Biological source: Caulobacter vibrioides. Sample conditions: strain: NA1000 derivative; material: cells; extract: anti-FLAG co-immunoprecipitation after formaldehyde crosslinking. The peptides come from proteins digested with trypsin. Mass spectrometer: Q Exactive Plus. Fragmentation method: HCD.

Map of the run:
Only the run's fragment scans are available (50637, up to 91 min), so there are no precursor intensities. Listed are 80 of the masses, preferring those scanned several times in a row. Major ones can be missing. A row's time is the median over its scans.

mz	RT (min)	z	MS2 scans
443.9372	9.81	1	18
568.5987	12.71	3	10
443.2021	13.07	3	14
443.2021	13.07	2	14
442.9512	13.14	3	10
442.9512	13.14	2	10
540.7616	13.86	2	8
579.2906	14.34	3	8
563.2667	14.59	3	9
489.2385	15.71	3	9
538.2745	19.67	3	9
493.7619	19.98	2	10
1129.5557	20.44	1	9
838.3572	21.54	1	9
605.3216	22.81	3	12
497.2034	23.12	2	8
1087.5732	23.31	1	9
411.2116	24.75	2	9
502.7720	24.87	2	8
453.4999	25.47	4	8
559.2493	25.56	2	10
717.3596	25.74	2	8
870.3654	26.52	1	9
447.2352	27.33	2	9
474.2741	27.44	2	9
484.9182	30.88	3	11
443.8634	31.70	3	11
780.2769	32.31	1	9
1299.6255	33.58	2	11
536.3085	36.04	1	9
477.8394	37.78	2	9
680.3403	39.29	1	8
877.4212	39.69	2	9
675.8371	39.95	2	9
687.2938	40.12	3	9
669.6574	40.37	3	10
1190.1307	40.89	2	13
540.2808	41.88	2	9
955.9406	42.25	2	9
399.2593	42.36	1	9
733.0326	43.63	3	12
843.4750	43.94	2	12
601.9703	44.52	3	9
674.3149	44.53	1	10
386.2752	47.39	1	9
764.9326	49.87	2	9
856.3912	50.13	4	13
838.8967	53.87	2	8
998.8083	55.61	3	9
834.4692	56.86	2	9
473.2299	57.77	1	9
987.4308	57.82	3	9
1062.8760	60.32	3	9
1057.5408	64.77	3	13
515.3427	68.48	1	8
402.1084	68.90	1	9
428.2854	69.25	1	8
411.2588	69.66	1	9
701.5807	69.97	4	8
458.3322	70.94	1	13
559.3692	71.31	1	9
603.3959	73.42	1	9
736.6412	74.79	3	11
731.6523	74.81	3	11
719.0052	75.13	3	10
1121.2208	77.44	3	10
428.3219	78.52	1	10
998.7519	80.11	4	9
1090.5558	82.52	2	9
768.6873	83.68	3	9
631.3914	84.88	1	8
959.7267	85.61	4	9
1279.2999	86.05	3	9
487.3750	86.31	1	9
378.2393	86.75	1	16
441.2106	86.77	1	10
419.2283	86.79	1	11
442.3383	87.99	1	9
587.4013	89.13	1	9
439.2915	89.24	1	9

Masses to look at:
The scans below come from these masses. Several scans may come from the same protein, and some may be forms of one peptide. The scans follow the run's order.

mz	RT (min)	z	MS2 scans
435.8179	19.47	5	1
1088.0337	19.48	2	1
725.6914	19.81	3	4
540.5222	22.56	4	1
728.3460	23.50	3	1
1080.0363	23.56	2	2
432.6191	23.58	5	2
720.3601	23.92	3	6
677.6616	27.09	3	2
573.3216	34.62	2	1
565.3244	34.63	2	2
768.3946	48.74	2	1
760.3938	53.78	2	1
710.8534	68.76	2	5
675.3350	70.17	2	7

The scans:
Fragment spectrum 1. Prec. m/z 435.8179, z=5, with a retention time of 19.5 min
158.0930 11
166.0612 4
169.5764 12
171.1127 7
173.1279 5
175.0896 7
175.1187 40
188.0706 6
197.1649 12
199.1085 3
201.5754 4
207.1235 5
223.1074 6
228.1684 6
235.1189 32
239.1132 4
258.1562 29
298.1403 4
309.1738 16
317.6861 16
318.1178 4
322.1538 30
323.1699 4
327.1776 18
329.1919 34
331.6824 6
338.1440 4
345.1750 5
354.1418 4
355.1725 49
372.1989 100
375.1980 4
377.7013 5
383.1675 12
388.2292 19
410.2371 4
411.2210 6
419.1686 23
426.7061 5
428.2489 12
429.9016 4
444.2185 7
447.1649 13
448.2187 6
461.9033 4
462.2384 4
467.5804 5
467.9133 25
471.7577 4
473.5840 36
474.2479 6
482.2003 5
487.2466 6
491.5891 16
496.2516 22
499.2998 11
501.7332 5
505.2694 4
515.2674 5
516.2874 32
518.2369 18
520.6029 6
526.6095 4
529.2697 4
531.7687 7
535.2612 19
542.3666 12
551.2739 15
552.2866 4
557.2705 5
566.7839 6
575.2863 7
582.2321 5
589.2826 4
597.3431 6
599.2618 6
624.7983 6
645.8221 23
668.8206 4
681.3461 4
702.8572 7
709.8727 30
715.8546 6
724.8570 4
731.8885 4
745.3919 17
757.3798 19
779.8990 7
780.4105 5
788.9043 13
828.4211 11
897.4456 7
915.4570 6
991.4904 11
Potential peptides:
* KLGEPHSIDRLGDASYNM[Oxidation]R	0.90
Source protein: Soluble lytic murein transglycosylase SdpA (sdpA, A0A0H3C7P1)
Assignments: {"y1-NH3": 158.0930, "y1": 175.1187, "y2-CH4SO": 258.1562, "y2": 322.1538, "b6-NH3²⁺": 323.1699, "b6²⁺": 331.6824, "y3-CH4SO": 372.1989, "b7²⁺": 375.1980, "b4-H2O": 410.2371, "b4-NH3": 411.2210, "y3-NH3": 419.1686, "b4": 428.2489, "b13³⁺": 473.5840, "y4-CH4SO": 535.2612, "y4-NH3": 582.2321, "y4": 599.2618, "b13²⁺": 709.8727, "b14²⁺": 745.3919, "b15-H2O²⁺": 779.8990, "b15²⁺": 788.9043}

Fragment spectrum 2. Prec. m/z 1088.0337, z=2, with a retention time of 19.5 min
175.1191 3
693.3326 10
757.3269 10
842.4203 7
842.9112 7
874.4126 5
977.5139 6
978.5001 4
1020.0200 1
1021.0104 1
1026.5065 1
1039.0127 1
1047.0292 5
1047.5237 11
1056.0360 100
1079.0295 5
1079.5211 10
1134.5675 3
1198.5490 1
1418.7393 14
Potential peptides:
* KLGEPHSIDRLGDASYNM[Oxidation]R	0.60
* something else	0.40
Source protein: Soluble lytic murein transglycosylase SdpA (sdpA, A0A0H3C7P1), if the peptide is right
Assignments: {"y1": 175.1191, "y6-CH4SO": 693.3326, "y6": 757.3269, "y15²⁺": 874.4126, "b9": 977.5139, "prec-CH4SO²⁺": 1056.0360, "prec-H2O²⁺": 1079.0295, "prec-NH3²⁺": 1079.5211, "y10-CH4SO": 1134.5675, "y10": 1198.5490, "b13": 1418.7393}

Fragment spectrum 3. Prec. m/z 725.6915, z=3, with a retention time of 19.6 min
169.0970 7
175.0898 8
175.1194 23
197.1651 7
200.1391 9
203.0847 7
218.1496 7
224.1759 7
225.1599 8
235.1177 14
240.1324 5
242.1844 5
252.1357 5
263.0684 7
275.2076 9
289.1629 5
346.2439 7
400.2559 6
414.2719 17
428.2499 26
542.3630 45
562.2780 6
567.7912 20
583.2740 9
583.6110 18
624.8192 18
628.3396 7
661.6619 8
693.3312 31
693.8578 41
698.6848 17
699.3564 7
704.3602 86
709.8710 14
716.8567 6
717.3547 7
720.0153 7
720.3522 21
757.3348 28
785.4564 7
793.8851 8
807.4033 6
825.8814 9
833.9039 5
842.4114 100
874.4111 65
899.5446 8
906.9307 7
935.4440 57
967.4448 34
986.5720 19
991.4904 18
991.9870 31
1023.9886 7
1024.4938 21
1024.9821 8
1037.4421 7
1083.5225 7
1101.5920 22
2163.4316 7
Same neutral mass as scan 1, in a different charge state and at about the same time. Recurring here: that scan's b4, b13²⁺ and y1.
Potential peptides:
* KLGEPHSIDRLGDASYNM[Oxidation]R	0.90
Source protein: Soluble lytic murein transglycosylase SdpA (sdpA, A0A0H3C7P1)
Assignments: {"y1": 175.1194, "b2-H2O": 224.1759, "b2-NH3": 225.1599, "b2": 242.1844, "a4": 400.2559, "b4": 428.2499, "y6-CH4SO": 693.3312, "prec-CH4SO³⁺": 704.3602, "b13²⁺": 709.8710, "prec-NH3³⁺": 720.0153, "y6": 757.3348, "y14-CH4SO²⁺": 793.8851, "y14²⁺": 825.8814, "y15-CH4SO²⁺": 842.4114, "y15²⁺": 874.4111, "y17-CH4SO²⁺": 935.4440, "y17²⁺": 967.4448, "b18-H2O²⁺": 991.9870, "y18²⁺": 1023.9886}

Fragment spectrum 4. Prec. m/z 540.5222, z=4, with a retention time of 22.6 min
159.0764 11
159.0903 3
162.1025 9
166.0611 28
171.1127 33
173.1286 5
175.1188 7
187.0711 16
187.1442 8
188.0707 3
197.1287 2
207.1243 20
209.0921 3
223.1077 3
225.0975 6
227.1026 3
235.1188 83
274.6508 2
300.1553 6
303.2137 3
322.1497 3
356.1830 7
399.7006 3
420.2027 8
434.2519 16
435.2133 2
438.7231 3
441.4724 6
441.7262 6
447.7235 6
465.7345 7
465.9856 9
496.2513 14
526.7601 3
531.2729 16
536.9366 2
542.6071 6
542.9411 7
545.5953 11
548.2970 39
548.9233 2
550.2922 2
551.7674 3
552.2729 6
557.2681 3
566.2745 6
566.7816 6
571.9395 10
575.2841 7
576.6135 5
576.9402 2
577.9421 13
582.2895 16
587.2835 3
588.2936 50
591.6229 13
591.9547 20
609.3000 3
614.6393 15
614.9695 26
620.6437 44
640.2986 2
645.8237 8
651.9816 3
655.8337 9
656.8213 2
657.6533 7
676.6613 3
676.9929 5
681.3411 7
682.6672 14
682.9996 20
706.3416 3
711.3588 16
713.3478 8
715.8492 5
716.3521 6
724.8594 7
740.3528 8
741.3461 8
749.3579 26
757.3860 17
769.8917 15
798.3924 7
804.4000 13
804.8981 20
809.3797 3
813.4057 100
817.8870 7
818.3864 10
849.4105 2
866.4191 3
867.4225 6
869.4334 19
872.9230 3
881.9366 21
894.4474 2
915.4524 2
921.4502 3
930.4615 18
Potential peptides: unknown

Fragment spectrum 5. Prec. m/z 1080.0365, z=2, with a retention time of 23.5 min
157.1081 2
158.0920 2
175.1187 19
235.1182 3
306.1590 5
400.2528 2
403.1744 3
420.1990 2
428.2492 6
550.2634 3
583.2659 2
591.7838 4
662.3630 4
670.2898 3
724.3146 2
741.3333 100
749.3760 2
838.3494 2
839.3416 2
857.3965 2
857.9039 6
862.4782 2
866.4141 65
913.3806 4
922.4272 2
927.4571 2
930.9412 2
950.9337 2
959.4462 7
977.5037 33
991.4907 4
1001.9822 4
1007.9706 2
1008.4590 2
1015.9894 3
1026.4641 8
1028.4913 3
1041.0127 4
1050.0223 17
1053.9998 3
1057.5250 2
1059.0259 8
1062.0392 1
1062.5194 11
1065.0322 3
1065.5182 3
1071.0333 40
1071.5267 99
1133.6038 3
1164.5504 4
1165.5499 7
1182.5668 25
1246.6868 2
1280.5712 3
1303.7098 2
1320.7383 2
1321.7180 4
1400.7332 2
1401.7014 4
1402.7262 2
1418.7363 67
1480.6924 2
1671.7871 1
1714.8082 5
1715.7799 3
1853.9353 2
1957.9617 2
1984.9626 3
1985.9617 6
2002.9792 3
Relative to scan 3, the neutral mass is about 15.99 Da lighter. Recurring here: scan 3's b4 and y1. Moved by the same mass, divided by the ion's charge: scan 3's y6 to 741.3333, y15²⁺ to 866.4141, y17²⁺ to 959.4462, y18²⁺ to 1015.9894.
Potential peptides:
* KLGEPHSIDRLGDASYNMR	0.99
Source protein: Soluble lytic murein transglycosylase SdpA (sdpA, A0A0H3C7P1)
Assignments: {"y1-H2O": 157.1081, "y1-NH3": 158.0920, "y1": 175.1187, "internal-PH": 235.1182, "y2": 306.1590, "a4": 400.2528, "y3-NH3": 403.1744, "y3": 420.1990, "b4": 428.2492, "internal-PHSID": 550.2634, "y4": 583.2659, "y10²⁺": 591.7838, "b6": 662.3630, "y5": 670.2898, "y6-NH3": 724.3146, "y6": 741.3333, "y7-H2O": 838.3494, "y7-NH3": 839.3416, "y15-NH3²⁺": 857.9039, "b8": 862.4782, "y15²⁺": 866.4141, "y8": 913.3806, "y16-NH3²⁺": 922.4272, "b17²⁺": 927.4571, "y16²⁺": 930.9412, "y17-NH3²⁺": 950.9337, "y17²⁺": 959.4462, "b9": 977.5037, "y9-H2O": 1008.4590, "y18²⁺": 1015.9894, "y9": 1026.4641, "prec-H2O²⁺": 1071.0333, "prec-NH3²⁺": 1071.5267, "b10": 1133.6038, "y10-H2O": 1164.5504, "y10-NH3": 1165.5499, "y10": 1182.5668, "b11": 1246.6868, "y11-NH3": 1280.5712, "b12": 1303.7098, "b13-H2O": 1400.7332, "b13-NH3": 1401.7014, "b13": 1418.7363, "y13-NH3": 1480.6924, "y15-NH3": 1714.8082, "b18": 1984.9626, "b18 13C": 1985.9617}

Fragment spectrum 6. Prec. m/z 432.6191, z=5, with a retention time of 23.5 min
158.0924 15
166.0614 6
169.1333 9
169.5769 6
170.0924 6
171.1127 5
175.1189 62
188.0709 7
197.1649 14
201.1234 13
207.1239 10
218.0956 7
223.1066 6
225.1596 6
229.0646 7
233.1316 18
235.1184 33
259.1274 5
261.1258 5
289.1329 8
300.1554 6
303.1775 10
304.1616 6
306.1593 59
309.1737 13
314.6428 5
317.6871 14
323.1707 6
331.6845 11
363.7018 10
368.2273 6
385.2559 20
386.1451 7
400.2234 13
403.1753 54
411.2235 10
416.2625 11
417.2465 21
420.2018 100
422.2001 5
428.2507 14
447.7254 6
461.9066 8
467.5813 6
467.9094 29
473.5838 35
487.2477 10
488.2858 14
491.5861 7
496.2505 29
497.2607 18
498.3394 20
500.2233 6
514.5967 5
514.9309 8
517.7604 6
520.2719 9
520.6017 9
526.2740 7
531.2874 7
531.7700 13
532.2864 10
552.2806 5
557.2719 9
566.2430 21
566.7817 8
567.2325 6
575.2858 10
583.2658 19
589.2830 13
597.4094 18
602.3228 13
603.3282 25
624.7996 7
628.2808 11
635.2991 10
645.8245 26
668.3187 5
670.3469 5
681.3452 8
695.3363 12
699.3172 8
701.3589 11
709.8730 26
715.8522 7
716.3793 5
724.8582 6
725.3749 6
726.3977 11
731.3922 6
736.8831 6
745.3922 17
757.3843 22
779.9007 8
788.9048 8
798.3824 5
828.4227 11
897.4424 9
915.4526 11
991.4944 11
The same neutral mass as scan 5, in a different charge state and at about the same time. Shared peaks include scan 5's b4, y1, y2, y3 and y4.
Potential peptides:
* KLGEPHSIDRLGDASYNMR	0.90
Source protein: Soluble lytic murein transglycosylase SdpA (sdpA, A0A0H3C7P1)
Assignments: {"y1-NH3": 158.0924, "y1": 175.1189, "b2-NH3": 225.1596, "y2-NH3": 289.1329, "internal-LGE": 300.1554, "y2": 306.1593, "b6-NH3²⁺": 323.1707, "b6²⁺": 331.6845, "y3-NH3": 403.1753, "b4-NH3": 411.2235, "y3": 420.2018, "b4": 428.2507, "b13³⁺": 473.5838, "b14³⁺": 497.2607, "b15³⁺": 526.2740, "y4-NH3": 566.2430, "y4": 583.2658, "b13-NH3²⁺": 701.3589, "b13²⁺": 709.8730, "b14-NH3²⁺": 736.8831, "b14²⁺": 745.3922, "b15-H2O²⁺": 779.9007, "b15²⁺": 788.9048}
Likely interfering peptide: M[Oxidation]LADIGAR, charge 2, m/z 431.73; its peaks: b2 261.1258, y3 303.1775, y4 416.2625, y5 531.2874, y6 602.3228

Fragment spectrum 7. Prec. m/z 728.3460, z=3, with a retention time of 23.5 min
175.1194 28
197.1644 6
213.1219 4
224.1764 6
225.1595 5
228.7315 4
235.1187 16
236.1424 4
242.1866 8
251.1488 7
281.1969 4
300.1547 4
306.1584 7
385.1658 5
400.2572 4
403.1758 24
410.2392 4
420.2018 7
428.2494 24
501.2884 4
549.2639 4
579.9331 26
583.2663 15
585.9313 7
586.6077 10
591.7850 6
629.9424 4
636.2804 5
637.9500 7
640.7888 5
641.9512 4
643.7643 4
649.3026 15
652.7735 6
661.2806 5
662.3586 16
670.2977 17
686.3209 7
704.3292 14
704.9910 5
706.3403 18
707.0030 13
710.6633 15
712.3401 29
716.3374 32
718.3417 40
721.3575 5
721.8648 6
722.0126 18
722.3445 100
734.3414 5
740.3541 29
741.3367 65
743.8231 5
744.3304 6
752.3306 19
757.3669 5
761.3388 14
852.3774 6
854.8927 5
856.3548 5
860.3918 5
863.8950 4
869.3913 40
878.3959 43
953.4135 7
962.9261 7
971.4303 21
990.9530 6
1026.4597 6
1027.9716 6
Relative to scan 6, the neutral mass is about 23.96 Da heavier. Recurring here: scan 6's b4, y1, y2, y3 and y4. Moved by the same mass, divided by the ion's charge: scan 6's b13²⁺ to 721.8648, b14²⁺ to 757.3669.
Potential peptides:
* KLGEPHSIDRLGDASYNMR with an aluminium ion in place of three protons (+23.958 Da); the site is not settled	0.90
Source protein: Soluble lytic murein transglycosylase SdpA (sdpA, A0A0H3C7P1)
Assignments: {"y1": 175.1194, "b2-H2O": 224.1764, "b2-NH3": 225.1595, "internal-PH": 235.1187, "b2": 242.1866, "b3-H2O": 281.1969, "internal-LGE": 300.1547, "y2": 306.1584, "a4": 400.2572, "y3-NH3": 403.1758, "b4-H2O": 410.2392, "y3": 420.2018, "b4": 428.2494, "y4": 583.2663, "y10²⁺": 591.7850, "y11-NH3²⁺": 652.7735, "y11²⁺": 661.2806, "b6": 662.3586, "y5": 670.2977, "b13²⁺": 721.8648, "prec-H2O³⁺": 722.3445, "y6": 741.3367, "y13-H2O²⁺": 752.3306, "b14²⁺": 757.3669, "y13²⁺": 761.3388, "y7": 856.3548, "y15-H2O²⁺": 869.3913, "y15²⁺": 878.3959, "y17-NH3²⁺": 962.9261, "y17²⁺": 971.4303, "y9": 1026.4597, "y18²⁺": 1027.9716}

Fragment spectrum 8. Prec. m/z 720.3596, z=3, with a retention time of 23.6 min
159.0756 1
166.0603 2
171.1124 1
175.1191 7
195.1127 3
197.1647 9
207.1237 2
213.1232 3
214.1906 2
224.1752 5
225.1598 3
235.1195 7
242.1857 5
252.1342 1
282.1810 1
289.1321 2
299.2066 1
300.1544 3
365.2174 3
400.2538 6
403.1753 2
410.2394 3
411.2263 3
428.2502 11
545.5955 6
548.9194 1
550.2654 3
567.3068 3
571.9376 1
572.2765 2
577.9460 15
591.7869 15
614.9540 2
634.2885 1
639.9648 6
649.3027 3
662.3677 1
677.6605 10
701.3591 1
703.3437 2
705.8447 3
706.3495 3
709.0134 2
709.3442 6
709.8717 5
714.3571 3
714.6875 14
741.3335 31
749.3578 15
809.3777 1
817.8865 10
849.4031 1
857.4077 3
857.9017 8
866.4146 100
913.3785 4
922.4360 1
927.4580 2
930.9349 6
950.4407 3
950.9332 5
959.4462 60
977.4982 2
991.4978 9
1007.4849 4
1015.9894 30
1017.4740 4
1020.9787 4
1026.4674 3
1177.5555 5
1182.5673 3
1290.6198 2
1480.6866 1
The same neutral mass as scan 5, in a different charge state and at about the same time. Recurring here: that scan's y8, y9, y10, y10²⁺, y15²⁺, y16²⁺, y17²⁺ and y18²⁺.
Potential peptides:
* KLGEPHSIDRLGDASYNMR	0.99
Source protein: Soluble lytic murein transglycosylase SdpA (sdpA, A0A0H3C7P1)
Assignments: {"internal-AS": 159.0756, "internal-LG": 171.1124, "y1": 175.1191, "internal-PH-CO": 207.1237, "a2": 214.1906, "b2-H2O": 224.1752, "b2-NH3": 225.1598, "internal-PH": 235.1195, "b2": 242.1857, "b3-NH3": 282.1810, "y2-NH3": 289.1321, "b3": 299.2066, "internal-LGE": 300.1544, "a4": 400.2538, "y3-NH3": 403.1753, "b4-H2O": 410.2394, "b4-NH3": 411.2263, "b4": 428.2502, "internal-PHSID": 550.2654, "b10²⁺": 567.3068, "y10²⁺": 591.7869, "y17³⁺": 639.9648, "y11²⁺": 649.3027, "b6": 662.3677, "y18³⁺": 677.6605, "b13-NH3²⁺": 701.3591, "y12²⁺": 705.8447, "y12²⁺ 13C": 706.3495, "b13²⁺": 709.8717, "prec-H2O³⁺": 714.3571, "prec-NH3³⁺": 714.6875, "y6": 741.3335, "y13²⁺": 749.3578, "y14-NH3²⁺": 809.3777, "y14²⁺": 817.8865, "y15-H2O²⁺": 857.4077, "y15-NH3²⁺": 857.9017, "y15²⁺": 866.4146, "y8": 913.3785, "b17²⁺": 927.4580, "y16²⁺": 930.9349, "y17-H2O²⁺": 950.4407, "y17-NH3²⁺": 950.9332, "y17²⁺": 959.4462, "b9": 977.4982, "y18²⁺": 1015.9894, "y9": 1026.4674, "y10": 1182.5673, "y13-NH3": 1480.6866}

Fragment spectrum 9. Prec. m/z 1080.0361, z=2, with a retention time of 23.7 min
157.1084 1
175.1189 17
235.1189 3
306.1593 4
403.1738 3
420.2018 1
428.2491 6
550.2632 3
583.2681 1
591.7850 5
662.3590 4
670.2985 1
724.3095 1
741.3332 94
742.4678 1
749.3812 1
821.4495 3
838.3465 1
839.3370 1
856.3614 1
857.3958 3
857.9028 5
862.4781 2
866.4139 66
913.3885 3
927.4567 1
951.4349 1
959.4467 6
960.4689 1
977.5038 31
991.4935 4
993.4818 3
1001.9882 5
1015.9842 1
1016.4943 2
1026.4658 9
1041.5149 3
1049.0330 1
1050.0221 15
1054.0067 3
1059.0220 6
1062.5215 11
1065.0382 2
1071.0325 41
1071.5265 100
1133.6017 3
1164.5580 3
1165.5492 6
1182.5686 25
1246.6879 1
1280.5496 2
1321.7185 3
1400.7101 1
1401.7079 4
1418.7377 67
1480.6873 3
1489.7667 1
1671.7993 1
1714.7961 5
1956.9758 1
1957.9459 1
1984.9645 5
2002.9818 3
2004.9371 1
Same neutral mass as scan 8, in a different charge state and at about the same time. Recurring here: that scan's y6, y8, y9, y10, y10²⁺, y15²⁺, y17²⁺ and y18²⁺.
Potential peptides:
* KLGEPHSIDRLGDASYNMR	0.99
Source protein: Soluble lytic murein transglycosylase SdpA (sdpA, A0A0H3C7P1)
Assignments: {"y1-H2O": 157.1084, "y1": 175.1189, "internal-PH": 235.1189, "y2": 306.1593, "y3-NH3": 403.1738, "y3": 420.2018, "b4": 428.2491, "internal-PHSID": 550.2632, "y4": 583.2681, "y10²⁺": 591.7850, "b6": 662.3590, "y5": 670.2985, "y6-NH3": 724.3095, "y6": 741.3332, "y7-H2O": 838.3465, "y7-NH3": 839.3370, "y7": 856.3614, "y15-NH3²⁺": 857.9028, "b8": 862.4781, "y15²⁺": 866.4139, "y8": 913.3885, "b17²⁺": 927.4567, "y17²⁺": 959.4467, "b9-NH3": 960.4689, "b9": 977.5038, "y18²⁺": 1015.9842, "y18²⁺ 13C": 1016.4943, "y9": 1026.4658, "prec-H2O²⁺": 1071.0325, "prec-NH3²⁺": 1071.5265, "b10": 1133.6017, "y10-H2O": 1164.5580, "y10-NH3": 1165.5492, "y10": 1182.5686, "b11": 1246.6879, "b13-NH3": 1401.7079, "b13": 1418.7377, "y13-NH3": 1480.6873, "b14": 1489.7667, "y15-NH3": 1714.7961, "b18": 1984.9645}

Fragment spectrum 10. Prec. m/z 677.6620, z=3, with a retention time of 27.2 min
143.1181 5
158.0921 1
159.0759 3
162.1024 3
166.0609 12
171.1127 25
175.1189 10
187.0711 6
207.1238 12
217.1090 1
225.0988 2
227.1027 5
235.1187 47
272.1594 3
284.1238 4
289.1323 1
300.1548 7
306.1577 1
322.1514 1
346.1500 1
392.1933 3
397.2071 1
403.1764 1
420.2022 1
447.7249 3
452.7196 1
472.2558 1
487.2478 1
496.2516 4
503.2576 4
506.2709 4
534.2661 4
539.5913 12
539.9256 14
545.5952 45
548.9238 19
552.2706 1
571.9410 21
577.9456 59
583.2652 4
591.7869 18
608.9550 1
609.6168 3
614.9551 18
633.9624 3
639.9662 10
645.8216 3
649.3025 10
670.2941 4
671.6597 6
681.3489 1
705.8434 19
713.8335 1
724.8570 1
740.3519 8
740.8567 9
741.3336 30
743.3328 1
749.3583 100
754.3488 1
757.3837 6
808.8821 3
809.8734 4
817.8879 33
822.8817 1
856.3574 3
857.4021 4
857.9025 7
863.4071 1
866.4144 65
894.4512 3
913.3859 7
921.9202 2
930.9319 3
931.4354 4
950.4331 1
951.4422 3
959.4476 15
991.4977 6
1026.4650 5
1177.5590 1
Relative to scan 8, the neutral mass is about 128.09 Da lighter. Shared peaks include that scan's y11²⁺, y12²⁺, y13²⁺, y14²⁺, y15²⁺, y16²⁺, y17²⁺ and y17³⁺. Shifted by that mass, divided by the ion's charge: that scan's b3 to 171.1127 (b2 here), b4 to 300.1548 (b3 here), b6 to 534.2661 (b5 here), b10²⁺ to 503.2576 (b9²⁺ here), b13²⁺ to 645.8216 (b12²⁺ here).
Potential peptides:
* LGEPHSIDRLGDASYNMR	0.99
Source protein: Soluble lytic murein transglycosylase SdpA (sdpA, A0A0H3C7P1)
Assignments: {"a2": 143.1181, "y1-NH3": 158.0921, "internal-AS": 159.0759, "b2": 171.1127, "y1": 175.1189, "internal-GE": 187.0711, "internal-PH-CO": 207.1238, "internal-HS": 225.0988, "internal-EP": 227.1027, "internal-PH": 235.1187, "a3": 272.1594, "internal-GEP": 284.1238, "y2-NH3": 289.1323, "b3": 300.1548, "y2": 306.1577, "internal-PHS": 322.1514, "b4": 397.2071, "y3-NH3": 403.1764, "y3": 420.2022, "b9²⁺": 503.2576, "a5": 506.2709, "b5": 534.2661, "y15³⁺": 577.9456, "y4": 583.2652, "y10²⁺": 591.7869, "y17³⁺": 639.9662, "b12²⁺": 645.8216, "y11²⁺": 649.3025, "y5": 670.2941, "prec-H2O³⁺": 671.6597, "b13²⁺": 681.3489, "y12²⁺": 705.8434, "b14²⁺": 724.8570, "y13-H2O²⁺": 740.3519, "y13-H2O²⁺ 13C": 740.8567, "y6": 741.3336, "y13²⁺": 749.3583, "y14-H2O²⁺": 808.8821, "y14²⁺": 817.8879, "y7": 856.3574, "y15-H2O²⁺": 857.4021, "y15-NH3²⁺": 857.9025, "b16²⁺": 863.4071, "y15²⁺": 866.4144, "y8": 913.3859, "y16-H2O²⁺": 921.9202, "y16²⁺": 930.9319, "y16²⁺ 13C": 931.4354, "y17-H2O²⁺": 950.4331, "y17²⁺": 959.4476, "y9": 1026.4650}

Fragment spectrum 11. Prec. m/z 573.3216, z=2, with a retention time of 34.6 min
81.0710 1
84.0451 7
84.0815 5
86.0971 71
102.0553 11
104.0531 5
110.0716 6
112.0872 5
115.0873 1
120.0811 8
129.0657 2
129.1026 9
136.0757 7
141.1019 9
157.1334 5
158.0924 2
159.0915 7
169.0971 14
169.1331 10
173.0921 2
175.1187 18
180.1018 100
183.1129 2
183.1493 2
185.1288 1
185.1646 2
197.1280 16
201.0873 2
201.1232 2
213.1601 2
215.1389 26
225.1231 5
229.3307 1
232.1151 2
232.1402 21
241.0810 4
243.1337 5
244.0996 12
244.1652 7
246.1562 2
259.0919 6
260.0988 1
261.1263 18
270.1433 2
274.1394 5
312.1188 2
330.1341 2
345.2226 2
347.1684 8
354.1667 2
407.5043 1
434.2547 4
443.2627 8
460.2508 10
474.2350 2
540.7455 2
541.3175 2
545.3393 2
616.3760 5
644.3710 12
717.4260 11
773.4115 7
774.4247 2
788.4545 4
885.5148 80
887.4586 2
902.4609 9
Potential peptides:
* LM[Oxidation]PATASLVAR	0.99
Source protein: Soluble lytic murein transglycosylase SdpA (sdpA, A0A0H3C7P1)
Assignments: {"Imm-L/I": 86.0971, "Imm-M": 104.0531, "Imm-R-NH3": 112.0872, "y1-NH3": 158.0924, "y1": 175.1187, "b2-CH4SO": 197.1280, "y2": 246.1562, "b2": 261.1263, "internal-PAT": 270.1433, "y3": 345.2226, "y9-H2O²⁺": 434.2547, "y9²⁺": 443.2627, "prec-CH4SO²⁺": 541.3175, "y5": 545.3393, "y6": 616.3760, "y7": 717.4260, "y8": 788.4545, "y9": 885.5148}

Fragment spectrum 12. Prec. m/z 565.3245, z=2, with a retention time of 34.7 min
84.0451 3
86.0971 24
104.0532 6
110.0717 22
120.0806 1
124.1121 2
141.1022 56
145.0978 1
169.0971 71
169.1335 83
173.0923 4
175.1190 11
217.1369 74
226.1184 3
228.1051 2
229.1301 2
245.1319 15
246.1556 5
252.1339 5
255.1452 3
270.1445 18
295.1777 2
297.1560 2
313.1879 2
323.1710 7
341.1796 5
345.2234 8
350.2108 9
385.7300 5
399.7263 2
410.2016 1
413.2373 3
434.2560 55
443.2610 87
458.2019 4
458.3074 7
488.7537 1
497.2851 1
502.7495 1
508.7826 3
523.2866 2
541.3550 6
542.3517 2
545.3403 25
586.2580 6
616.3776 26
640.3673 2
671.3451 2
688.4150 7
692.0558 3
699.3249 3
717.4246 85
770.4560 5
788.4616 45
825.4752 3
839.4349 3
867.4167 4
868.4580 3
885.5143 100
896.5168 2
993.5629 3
Compared with scan 11, the neutral mass is about 15.99 Da lighter. The peaks in common include scan 11's y2, y3, y5, y6, y7, y8, y9 and y9²⁺. Shifted by that mass: that scan's b2 to 245.1319.
Potential peptides:
* LMPATASLVAR	0.99
Source protein: Soluble lytic murein transglycosylase SdpA (sdpA, A0A0H3C7P1)
Assignments: {"Imm-L/I": 86.0971, "Imm-M": 104.0532, "internal-PA-CO": 141.1022, "internal-AT-CO": 145.0978, "internal-PA": 169.0971, "internal-AT": 173.0923, "y1": 175.1190, "a2": 217.1369, "y2-NH3": 229.1301, "b2": 245.1319, "y2": 246.1556, "internal-PAT-H2O": 252.1339, "internal-PAT": 270.1445, "internal-PATA": 341.1796, "y3": 345.2234, "y7-H2O²⁺": 350.2108, "y8-H2O²⁺": 385.7300, "y9-H2O²⁺": 434.2560, "y9²⁺": 443.2610, "y4": 458.3074, "y10²⁺": 508.7826, "y5": 545.3403, "y6": 616.3776, "y7": 717.4246, "y8-H2O": 770.4560, "y8": 788.4616, "y9": 885.5143}

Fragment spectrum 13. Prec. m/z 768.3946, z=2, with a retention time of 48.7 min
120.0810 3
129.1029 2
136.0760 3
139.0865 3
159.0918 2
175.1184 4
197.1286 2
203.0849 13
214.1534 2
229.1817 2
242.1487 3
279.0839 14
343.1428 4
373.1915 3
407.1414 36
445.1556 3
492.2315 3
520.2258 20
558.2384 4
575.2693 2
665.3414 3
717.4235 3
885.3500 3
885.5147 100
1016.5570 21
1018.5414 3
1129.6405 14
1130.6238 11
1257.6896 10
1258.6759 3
Relative to scan 11, this peptide measures about 390.15 Da heavier. The peaks in common include that scan's y1, y7 and y9.
Potential peptides:
* M[Oxidation]MQLMPATASLVAR	0.55
* MM[Oxidation]QLMPATASLVAR	0.35
The peaks do not settle the modification site.
Source protein: Soluble lytic murein transglycosylase SdpA (sdpA, A0A0H3C7P1)
Assignments, taking the likeliest candidate: {"y1": 175.1184, "internal-QL-CO": 214.1534, "internal-QL": 242.1487, "b2": 279.0839, "b3-CH4SO": 343.1428, "internal-MQL": 373.1915, "b3": 407.1414, "a4": 492.2315, "b4": 520.2258, "y7": 717.4235, "y9": 885.5147, "y10": 1016.5570, "y11": 1129.6405, "y12": 1257.6896}

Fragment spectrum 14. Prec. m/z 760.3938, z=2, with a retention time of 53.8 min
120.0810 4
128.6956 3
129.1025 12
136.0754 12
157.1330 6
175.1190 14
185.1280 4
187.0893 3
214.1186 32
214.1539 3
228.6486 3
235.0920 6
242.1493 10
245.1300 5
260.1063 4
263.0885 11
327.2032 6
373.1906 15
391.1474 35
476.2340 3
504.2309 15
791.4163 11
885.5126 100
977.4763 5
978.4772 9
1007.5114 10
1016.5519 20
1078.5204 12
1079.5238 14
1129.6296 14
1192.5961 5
Potential peptides:
* MMQLMPATASLVAR	0.90
Source protein: Soluble lytic murein transglycosylase SdpA (sdpA, A0A0H3C7P1)
Assignments: {"y1": 175.1190, "internal-QL-CO": 214.1539, "a2": 235.0920, "internal-QL": 242.1493, "internal-LM": 245.1300, "internal-MQ": 260.1063, "b2": 263.0885, "internal-MQL": 373.1906, "b3": 391.1474, "a4": 476.2340, "b4": 504.2309, "y9": 885.5126, "y10": 1016.5519, "y11": 1129.6296}

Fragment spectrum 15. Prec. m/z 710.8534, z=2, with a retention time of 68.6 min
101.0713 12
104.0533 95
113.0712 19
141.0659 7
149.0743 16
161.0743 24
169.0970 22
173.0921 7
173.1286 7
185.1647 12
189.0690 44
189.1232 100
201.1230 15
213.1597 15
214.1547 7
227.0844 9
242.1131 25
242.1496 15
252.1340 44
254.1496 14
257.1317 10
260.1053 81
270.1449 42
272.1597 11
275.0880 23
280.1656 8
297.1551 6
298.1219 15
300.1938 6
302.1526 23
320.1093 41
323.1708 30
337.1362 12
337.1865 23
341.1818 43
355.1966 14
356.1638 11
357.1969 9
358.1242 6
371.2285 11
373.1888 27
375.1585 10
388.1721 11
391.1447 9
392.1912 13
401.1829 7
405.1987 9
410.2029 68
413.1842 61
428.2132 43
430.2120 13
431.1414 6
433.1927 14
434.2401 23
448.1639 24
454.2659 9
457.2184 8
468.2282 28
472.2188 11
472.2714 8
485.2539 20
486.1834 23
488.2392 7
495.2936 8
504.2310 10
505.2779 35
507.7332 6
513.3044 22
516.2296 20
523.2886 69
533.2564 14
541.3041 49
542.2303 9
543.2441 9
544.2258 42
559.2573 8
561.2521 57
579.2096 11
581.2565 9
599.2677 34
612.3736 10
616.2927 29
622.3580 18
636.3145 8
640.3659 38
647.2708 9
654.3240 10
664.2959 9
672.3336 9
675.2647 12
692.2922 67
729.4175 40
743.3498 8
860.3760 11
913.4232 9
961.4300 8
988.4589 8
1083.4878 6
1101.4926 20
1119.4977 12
Potential peptides:
* GMMQLMPATASLVA	0.99
Source protein: Soluble lytic murein transglycosylase SdpA (sdpA, A0A0H3C7P1)
Assignments: {"Imm-Q": 101.0713, "Imm-M": 104.0533, "a2": 161.0743, "b2": 189.0690, "y2": 189.1232, "internal-PAT-H2O": 252.1340, "internal-ASL-H2O": 254.1496, "internal-PAT": 270.1449, "internal-ASL": 272.1597, "internal-SLV": 300.1938, "b3": 320.1093, "internal-PATA": 341.1818, "y4-H2O": 371.2285, "internal-MQL": 373.1888, "internal-MMQ": 391.1447, "internal-MPAT": 401.1829, "internal-PATAS": 428.2132, "b4-NH3": 431.1414, "b4": 448.1639, "internal-MMQL": 504.2310, "a5": 533.2564, "b5-H2O": 543.2441, "b5-NH3": 544.2258, "b5": 561.2521, "a6": 664.2959, "b6-NH3": 675.2647, "b6": 692.2922, "y8": 729.4175, "b8": 860.3760, "b9": 961.4300, "b11-H2O": 1101.4926, "b11": 1119.4977}

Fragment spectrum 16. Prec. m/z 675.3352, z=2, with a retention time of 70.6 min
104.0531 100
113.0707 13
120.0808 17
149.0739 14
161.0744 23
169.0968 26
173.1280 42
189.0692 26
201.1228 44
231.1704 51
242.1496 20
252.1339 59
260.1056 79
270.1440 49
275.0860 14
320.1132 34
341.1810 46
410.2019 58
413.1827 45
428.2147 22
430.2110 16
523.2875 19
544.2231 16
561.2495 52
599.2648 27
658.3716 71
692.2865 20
Compared with scan 15, the neutral mass is about 71.04 Da lighter. Shared peaks include that scan's b2, b3, b5 and b6. Shifted by that mass: scan 15's y8 to 658.3716 (y7 here).
Potential peptides:
* GMMQLMPATASLV	0.85
* something else	0.15
Source protein: Soluble lytic murein transglycosylase SdpA (sdpA, A0A0H3C7P1)
Assignments: {"Imm-M": 104.0531, "a2": 161.0744, "b2": 189.0692, "y2": 231.1704, "internal-PAT-H2O": 252.1339, "internal-PAT": 270.1440, "b3": 320.1132, "internal-PATA": 341.1810, "internal-PATAS": 428.2147, "b5-NH3": 544.2231, "b5": 561.2495, "y7": 658.3716, "b6": 692.2865}

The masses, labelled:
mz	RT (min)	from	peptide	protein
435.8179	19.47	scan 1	KLGEPHSIDRLGDASYNM[Oxidation]R	sdpA
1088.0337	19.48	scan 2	KLGEPHSIDRLGDASYNM[Oxidation]R (uncertain)	sdpA, if the peptide is right
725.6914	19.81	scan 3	KLGEPHSIDRLGDASYNM[Oxidation]R	sdpA
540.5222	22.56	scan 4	unlabelled	-
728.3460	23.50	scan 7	KLGEPHSIDRLGDASYNMR + an aluminium ion in place of three protons (+23.958 Da) (site open)	sdpA
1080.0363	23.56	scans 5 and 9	KLGEPHSIDRLGDASYNMR	sdpA
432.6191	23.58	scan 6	KLGEPHSIDRLGDASYNMR	sdpA
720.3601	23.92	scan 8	KLGEPHSIDRLGDASYNMR	sdpA
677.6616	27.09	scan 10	LGEPHSIDRLGDASYNMR	sdpA
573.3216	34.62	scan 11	LM[Oxidation]PATASLVAR	sdpA
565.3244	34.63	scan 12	LMPATASLVAR	sdpA
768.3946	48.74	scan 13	M[Oxidation]MQLMPATASLVAR (site uncertain)	sdpA
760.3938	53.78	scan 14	MMQLMPATASLVAR	sdpA
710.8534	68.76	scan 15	GMMQLMPATASLVA	sdpA
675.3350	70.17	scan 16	GMMQLMPATASLV	sdpA

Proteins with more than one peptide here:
- Scans 1, 3, 5, 6, 7, 8, 9, 10, 11, 12, 13, 14, 15 and 16: 6 peptides of Soluble lytic murein transglycosylase SdpA (sdpA, A0A0H3C7P1). These scans cover residues 554-587 of its 699 residues. Scan 2 may belong here too.